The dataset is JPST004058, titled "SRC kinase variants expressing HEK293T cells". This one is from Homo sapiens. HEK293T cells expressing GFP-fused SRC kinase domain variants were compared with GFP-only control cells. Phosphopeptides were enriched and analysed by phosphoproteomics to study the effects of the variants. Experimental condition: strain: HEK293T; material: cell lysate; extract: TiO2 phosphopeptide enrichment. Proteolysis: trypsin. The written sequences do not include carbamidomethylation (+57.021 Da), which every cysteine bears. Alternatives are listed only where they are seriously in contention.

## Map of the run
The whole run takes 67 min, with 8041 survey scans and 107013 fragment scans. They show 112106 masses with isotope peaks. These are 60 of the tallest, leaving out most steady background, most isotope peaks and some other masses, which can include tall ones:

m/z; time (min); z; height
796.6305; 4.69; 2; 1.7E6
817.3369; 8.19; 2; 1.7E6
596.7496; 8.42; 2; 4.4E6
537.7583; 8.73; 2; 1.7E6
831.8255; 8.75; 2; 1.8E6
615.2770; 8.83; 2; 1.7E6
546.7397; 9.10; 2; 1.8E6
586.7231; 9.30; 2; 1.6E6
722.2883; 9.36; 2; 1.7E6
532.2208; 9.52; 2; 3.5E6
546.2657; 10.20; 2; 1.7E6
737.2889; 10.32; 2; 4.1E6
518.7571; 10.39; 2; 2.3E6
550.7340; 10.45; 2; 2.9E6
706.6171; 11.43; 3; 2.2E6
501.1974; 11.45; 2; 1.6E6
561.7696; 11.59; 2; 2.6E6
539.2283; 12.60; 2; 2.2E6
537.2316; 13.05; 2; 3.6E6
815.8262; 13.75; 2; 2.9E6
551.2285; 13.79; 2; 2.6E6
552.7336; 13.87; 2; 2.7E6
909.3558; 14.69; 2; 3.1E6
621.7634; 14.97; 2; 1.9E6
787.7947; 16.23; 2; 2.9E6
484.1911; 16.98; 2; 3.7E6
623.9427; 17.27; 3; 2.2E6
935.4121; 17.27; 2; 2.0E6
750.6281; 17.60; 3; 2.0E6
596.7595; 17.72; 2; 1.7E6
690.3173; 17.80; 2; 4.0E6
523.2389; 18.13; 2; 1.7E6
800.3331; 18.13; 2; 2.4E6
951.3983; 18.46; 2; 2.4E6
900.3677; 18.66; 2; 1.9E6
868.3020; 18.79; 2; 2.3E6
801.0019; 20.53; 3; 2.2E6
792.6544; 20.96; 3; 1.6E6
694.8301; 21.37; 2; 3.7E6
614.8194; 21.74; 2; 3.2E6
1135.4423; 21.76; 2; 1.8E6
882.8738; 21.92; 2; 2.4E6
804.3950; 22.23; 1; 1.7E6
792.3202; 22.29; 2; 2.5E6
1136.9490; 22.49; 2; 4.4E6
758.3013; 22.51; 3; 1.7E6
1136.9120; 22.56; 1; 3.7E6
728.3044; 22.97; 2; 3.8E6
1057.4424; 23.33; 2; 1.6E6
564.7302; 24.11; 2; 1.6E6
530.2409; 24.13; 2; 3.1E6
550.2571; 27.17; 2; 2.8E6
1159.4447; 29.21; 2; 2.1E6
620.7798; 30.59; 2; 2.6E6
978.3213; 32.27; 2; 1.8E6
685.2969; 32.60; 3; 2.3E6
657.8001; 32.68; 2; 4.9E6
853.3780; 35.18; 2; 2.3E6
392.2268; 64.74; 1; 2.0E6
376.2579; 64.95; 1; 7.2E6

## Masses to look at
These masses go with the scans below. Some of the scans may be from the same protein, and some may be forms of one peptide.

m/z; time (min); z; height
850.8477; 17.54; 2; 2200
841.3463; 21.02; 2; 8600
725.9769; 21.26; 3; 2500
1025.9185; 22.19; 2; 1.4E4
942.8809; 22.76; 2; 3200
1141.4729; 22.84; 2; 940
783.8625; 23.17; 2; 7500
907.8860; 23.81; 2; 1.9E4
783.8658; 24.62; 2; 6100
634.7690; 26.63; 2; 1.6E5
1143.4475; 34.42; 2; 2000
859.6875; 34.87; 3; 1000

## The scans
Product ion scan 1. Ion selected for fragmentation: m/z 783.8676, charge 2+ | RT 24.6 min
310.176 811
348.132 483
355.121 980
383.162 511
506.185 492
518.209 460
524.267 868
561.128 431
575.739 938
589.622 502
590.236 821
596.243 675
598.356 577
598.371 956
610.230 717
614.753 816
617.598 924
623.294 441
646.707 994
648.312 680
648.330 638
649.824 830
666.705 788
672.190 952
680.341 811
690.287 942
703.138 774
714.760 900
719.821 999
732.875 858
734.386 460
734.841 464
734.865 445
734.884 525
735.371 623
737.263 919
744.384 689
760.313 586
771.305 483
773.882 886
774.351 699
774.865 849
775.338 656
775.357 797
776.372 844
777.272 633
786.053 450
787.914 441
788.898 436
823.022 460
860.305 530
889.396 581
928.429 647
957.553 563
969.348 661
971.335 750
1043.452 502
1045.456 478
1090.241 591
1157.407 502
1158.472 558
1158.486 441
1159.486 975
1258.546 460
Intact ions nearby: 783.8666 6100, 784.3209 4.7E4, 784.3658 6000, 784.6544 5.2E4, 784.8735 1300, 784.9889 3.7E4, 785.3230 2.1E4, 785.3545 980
Peak assignments: 310.18 y2, 524.27 y4, 969.35 y7, 598.37 b5, 928.43 b7, 1043.45 b8, 1158.49 b9, 734.88 precursor-H3PO4^2, 774.87 precursor-H2O^2, 775.36 precursor-NH3^2
Proposed peptide: RTQIVY[Phospho]SDDVYK
Estimated confidence: high, 90%
Other possibilities: -

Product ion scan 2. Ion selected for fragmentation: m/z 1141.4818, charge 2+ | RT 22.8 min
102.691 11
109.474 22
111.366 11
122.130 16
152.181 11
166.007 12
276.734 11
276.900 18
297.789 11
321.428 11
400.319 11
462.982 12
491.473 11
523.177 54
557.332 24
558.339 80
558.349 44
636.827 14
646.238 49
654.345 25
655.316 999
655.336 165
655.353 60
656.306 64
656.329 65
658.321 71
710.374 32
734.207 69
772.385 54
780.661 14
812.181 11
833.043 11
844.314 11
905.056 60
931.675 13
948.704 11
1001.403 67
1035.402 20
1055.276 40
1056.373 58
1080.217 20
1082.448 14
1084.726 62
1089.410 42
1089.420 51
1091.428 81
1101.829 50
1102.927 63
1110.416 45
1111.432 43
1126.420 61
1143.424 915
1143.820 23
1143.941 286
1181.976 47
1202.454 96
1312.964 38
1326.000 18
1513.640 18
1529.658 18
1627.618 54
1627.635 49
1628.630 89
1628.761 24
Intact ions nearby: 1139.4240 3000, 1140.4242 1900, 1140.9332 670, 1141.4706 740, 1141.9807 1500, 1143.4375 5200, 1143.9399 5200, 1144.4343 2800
Peak assignments: none made
Proposed peptide: unidentified

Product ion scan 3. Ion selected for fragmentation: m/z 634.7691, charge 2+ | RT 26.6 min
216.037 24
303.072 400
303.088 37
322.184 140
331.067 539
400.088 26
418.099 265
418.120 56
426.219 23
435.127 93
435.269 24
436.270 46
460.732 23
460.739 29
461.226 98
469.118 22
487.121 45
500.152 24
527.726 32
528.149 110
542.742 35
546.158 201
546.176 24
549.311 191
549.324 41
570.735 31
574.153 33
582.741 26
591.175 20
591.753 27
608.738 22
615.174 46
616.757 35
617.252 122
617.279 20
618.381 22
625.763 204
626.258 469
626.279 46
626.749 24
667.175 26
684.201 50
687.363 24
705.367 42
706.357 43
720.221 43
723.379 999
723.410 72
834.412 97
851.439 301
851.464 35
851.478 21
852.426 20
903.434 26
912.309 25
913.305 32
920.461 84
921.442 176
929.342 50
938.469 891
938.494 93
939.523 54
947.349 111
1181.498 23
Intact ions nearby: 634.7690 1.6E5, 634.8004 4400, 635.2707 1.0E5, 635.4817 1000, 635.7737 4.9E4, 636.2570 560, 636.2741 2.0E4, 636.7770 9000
Peak assignments: 322.18 y2, 435.27 y3, 549.31 y4, 723.38 y6, 851.44 y7, 426.22 y7^2, 938.47 y8, 1181.50 y9, 331.07 b2, 418.10 b3, 546.16 b4, 720.22 b6, 947.35 b8, 705.37 y6-H2O, 706.36 y6-NH3, 834.41 y7-NH3, 920.46 y8-H2O, 921.44 y8-NH3, 460.73 y8-H2O^2, 461.23 y8-NH3^2, 582.74 y9-NH3^2, 400.09 b3-H2O, 528.15 b4-H2O, 615.17 b5-H2O, 929.34 b8-H2O, 303.07 a2, 625.76 precursor-H2O^2, 626.26 precursor-NH3^2
Proposed peptide: SY[Phospho]SQSSNLFR
Estimated confidence: very high, 99%
Other possibilities: -

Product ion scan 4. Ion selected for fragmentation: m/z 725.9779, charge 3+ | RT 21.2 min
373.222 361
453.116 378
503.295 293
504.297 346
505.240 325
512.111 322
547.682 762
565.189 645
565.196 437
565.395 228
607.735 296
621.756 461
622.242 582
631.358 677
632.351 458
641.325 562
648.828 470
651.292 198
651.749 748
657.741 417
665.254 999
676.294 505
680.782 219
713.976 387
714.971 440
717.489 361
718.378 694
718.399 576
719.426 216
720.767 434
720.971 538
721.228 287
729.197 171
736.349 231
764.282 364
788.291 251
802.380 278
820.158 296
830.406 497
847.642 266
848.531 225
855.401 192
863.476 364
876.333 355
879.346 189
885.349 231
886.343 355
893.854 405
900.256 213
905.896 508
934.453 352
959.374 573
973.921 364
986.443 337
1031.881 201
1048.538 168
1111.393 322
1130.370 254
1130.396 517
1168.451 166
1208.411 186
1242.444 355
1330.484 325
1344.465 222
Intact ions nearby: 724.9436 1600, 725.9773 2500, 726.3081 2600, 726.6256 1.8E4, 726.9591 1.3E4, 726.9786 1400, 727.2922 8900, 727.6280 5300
Peak assignments: 503.30 y4, 631.36 y5, 718.38 y6, 934.45 y8, 973.92 y16^2, 886.34 b8, 565.19 b9^2, 1242.44 b10, 665.25 b11^2, 893.85 b15^2, 830.41 y7-NH3, 720.77 b12-H2O^2, 764.28 b13-H2O^2, 885.35 b15-NH3^2
Proposed peptide: TQHSCGNTY[Phospho]LSESQIQSR
Estimated confidence: very high, 98%
Other possibilities: -

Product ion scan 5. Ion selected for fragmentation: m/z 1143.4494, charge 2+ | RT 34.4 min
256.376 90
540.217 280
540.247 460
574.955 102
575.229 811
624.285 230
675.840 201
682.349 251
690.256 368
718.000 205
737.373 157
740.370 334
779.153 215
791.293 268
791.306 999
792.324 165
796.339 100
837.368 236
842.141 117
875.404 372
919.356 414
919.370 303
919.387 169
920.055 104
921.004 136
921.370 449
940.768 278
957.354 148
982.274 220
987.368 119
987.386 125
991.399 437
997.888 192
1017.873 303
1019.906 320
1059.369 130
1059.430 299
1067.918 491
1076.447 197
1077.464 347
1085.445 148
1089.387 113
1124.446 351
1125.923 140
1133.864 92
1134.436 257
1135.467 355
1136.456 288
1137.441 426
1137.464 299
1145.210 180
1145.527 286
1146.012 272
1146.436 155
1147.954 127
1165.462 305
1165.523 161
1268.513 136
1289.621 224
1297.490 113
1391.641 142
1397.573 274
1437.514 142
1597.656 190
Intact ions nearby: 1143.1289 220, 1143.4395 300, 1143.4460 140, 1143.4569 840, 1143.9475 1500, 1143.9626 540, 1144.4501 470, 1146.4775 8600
Peak assignments: 575.23 y5, 690.26 y6, 791.31 y7, 919.37 y8, 1165.46 b10, 1019.91 b18^2, 1067.92 b19-H2O^2, 1137.46 a10, 1134.44 precursor-H2O^2
Proposed peptide: GHLDAELDAY[Phospho]MAQTDPETND
Estimated confidence: high, 90%
Other possibilities: -

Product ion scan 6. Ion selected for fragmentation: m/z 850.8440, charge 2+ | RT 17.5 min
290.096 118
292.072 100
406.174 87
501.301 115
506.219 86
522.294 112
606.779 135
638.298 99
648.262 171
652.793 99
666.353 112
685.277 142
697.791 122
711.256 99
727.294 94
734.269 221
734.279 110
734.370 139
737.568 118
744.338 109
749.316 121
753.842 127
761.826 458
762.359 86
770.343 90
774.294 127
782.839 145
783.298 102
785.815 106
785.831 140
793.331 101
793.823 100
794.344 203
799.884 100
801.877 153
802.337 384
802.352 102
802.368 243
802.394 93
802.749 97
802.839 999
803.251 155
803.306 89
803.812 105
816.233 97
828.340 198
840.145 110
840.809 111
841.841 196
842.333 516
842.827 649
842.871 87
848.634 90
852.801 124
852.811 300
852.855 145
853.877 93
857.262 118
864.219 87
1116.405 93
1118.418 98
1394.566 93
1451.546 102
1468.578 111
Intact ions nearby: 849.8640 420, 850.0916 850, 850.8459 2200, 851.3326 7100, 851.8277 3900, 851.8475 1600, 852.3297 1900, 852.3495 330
Peak assignments: none made
Proposed peptide: unknown

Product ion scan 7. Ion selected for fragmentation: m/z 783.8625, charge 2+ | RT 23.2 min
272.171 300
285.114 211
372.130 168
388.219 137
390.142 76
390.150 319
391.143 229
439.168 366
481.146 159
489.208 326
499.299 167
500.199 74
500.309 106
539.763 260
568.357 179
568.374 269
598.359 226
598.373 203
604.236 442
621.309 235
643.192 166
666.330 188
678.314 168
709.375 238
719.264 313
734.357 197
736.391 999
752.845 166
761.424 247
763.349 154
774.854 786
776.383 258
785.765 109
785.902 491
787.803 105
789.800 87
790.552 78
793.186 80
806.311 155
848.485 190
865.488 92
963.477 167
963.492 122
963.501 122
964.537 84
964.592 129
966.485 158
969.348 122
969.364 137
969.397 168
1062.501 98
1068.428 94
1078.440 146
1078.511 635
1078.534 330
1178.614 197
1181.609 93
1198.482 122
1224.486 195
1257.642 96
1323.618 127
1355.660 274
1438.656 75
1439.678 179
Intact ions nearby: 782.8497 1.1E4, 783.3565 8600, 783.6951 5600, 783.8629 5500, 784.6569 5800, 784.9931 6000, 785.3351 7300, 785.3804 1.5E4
Peak assignments: 390.14 y2, 489.21 y3, 604.24 y4, 719.26 y5, 806.31 y6, 969.36 y7, 1068.43 y8, 499.30 b4, 598.37 b5, 761.42 b6, 963.49 b8, 1078.51 b9, 539.76 b9^2, 372.13 y2-H2O, 774.85 precursor-H2O^2
Proposed peptide: RTQIVYSDDVY[Phospho]K
Estimated confidence: very high, 99%
Other possibilities: -

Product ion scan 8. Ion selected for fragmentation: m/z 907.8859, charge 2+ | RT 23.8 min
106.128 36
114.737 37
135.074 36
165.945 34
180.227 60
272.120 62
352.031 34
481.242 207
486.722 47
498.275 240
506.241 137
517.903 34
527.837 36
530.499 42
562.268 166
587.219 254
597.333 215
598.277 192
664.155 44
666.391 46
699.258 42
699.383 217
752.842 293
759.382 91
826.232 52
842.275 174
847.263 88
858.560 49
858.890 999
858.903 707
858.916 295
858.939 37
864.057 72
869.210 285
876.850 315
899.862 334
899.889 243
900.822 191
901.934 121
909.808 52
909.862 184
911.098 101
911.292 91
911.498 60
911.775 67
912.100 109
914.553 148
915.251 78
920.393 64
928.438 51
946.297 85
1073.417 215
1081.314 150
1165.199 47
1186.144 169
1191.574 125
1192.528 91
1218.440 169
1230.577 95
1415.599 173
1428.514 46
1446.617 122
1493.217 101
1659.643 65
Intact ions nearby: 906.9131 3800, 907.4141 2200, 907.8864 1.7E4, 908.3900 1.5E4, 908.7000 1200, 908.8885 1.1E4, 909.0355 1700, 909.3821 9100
Peak assignments: 498.28 y4, 597.33 y5, 506.24 b4, 1218.44 b10, 481.24 y4-NH3, 842.28 b7-NH3, 699.26 b12-NH3^2, 858.89 precursor-H3PO4^2
Proposed peptide: RFSDS[Phospho]EGEETVPEPR
Estimated confidence: low, 45%
Other possibilities: RFSDSEGEET[Phospho]VPEPR (very low, 15%); other (low, 40%)

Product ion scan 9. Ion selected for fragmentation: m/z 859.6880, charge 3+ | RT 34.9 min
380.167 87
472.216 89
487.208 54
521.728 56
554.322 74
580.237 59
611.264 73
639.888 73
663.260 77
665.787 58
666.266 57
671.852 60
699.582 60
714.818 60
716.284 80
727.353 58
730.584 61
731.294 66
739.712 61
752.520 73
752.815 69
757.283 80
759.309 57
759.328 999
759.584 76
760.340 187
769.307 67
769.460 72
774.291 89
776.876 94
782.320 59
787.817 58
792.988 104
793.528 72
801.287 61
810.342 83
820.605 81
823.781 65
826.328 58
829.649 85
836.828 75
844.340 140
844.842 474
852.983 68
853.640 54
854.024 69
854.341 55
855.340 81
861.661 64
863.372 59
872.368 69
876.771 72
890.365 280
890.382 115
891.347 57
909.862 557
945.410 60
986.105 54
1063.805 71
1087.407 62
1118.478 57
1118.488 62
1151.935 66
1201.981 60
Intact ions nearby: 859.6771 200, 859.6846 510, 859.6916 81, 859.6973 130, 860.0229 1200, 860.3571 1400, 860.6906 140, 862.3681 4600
Peak assignments: 759.33 y6, 380.17 y6^2, 890.37 y7, 1118.48 y9, 774.29 b6, 844.34 b14^2, 909.86 b15^2, 1201.98 b20^2, 872.37 y7-H2O, 844.84 y14-H2O^2
Proposed peptide: GRPY[Phospho]GYPAVCEEDLMPEDDQR
Estimated confidence: low, 50%
Other possibilities: GRPYGY[Phospho]PAVCEEDLMPEDDQR (low, 40%)

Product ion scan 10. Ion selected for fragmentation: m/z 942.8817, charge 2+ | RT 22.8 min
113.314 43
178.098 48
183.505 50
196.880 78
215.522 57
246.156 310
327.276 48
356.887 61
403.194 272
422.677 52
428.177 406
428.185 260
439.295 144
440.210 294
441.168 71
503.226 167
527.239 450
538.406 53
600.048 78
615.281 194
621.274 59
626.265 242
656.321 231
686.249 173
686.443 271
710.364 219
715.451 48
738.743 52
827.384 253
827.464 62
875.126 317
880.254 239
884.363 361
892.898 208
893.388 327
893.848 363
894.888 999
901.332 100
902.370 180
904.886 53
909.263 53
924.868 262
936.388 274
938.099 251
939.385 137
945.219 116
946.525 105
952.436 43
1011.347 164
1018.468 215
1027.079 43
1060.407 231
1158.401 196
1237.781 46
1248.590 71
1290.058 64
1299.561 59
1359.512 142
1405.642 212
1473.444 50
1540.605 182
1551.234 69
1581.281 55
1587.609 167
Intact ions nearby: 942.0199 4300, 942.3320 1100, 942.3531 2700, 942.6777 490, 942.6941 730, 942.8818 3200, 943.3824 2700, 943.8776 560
Peak assignments: 246.16 y2, 1158.40 y9, 428.18 b4, 527.24 b5, 1011.35 y8-H2O, 1060.41 y9-H3PO4
Proposed peptide: SPNEVSLEQES[Phospho]EDDAR
Estimated confidence: high, 90%
Other possibilities: -

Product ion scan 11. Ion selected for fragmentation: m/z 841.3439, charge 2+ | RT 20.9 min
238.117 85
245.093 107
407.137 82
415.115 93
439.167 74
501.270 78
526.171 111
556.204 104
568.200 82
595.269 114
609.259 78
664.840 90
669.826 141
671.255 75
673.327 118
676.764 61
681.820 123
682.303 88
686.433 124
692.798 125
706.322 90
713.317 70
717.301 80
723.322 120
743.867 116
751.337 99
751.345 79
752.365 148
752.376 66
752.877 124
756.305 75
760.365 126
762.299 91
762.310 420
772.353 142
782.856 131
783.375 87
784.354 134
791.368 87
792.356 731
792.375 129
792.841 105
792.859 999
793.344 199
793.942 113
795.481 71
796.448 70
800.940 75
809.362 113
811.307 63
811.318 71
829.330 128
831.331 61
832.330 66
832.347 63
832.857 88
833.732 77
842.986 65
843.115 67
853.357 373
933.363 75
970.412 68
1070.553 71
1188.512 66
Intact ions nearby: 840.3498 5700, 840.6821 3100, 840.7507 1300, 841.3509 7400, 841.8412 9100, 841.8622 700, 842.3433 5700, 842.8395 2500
Peak assignments: 439.17 y3, 756.31 y6, 853.36 y7, 1188.51 y10, 762.31 y13^2, 713.32 y13-H3PO4^2, 238.12 b3-H2O, 811.31 b8-H2O, 792.36 precursor-H3PO4^2, 832.33 precursor-H2O^2, 792.86 precursor-H3PO4^2+i
Proposed peptide: SAPAS[Phospho]PTHPGLM[Oxidation]S[Phospho]PR
Estimated confidence: moderate, 65%
Other possibilities: S[Phospho]APASPTHPGLM[Oxidation]S[Phospho]PR (very low, 20%); other (very low, 15%)

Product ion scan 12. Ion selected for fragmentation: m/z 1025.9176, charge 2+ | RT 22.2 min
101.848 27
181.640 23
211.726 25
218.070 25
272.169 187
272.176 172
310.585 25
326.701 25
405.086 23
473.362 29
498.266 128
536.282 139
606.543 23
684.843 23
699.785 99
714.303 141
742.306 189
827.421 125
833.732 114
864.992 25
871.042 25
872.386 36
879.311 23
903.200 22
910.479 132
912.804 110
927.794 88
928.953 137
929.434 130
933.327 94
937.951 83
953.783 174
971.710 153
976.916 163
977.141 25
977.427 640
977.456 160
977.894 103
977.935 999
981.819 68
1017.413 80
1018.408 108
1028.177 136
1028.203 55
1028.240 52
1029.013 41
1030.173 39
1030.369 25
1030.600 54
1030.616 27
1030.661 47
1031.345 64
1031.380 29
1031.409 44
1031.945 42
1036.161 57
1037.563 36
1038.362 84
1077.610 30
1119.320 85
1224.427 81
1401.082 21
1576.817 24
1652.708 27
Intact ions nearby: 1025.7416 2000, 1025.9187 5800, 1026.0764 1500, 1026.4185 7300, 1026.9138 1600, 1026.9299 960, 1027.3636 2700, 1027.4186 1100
Peak assignments: 272.17 y2, 498.27 y4, 827.42 y7, 742.31 b5, 1038.36 b7, 1224.43 b9, 976.92 precursor-H3PO4^2, 1017.41 precursor-NH3^2
Proposed peptide: RRFS[Phospho]DS[Phospho]EGEETVPEPR
Estimated confidence: moderate, 80%
Other possibilities: RRFS[Phospho]DSEGEET[Phospho]VPEPR (very low, 5%)

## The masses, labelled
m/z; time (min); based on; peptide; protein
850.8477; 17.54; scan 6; unassigned; -
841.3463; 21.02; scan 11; SAPAS[Phospho]PTHPGLM[Oxidation]S[Phospho]PR (site uncertain); FOXK1
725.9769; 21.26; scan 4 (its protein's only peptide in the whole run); TQHSCGNTY[Phospho]LSESQIQSR; ZNF227 (rests on one peptide)
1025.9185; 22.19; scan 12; RRFS[Phospho]DS[Phospho]EGEETVPEPR (site uncertain); CLN3
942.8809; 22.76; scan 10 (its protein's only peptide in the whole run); SPNEVSLEQES[Phospho]EDDAR; FARP2 (rests on one peptide)
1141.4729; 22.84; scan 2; unassigned; -
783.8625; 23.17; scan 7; RTQIVYSDDVY[Phospho]K; NELFE
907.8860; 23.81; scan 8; RFSDS[Phospho]EGEETVPEPR (only a guess); CLN3, if the peptide is right
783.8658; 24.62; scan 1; RTQIVY[Phospho]SDDVYK; NELFE
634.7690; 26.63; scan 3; SY[Phospho]SQSSNLFR; ZNF24
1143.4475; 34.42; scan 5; GHLDAELDAY[Phospho]MAQTDPETND; CHTOP
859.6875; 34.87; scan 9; GRPY[Phospho]GYPAVCEEDLMPEDDQR (site uncertain); RBM15B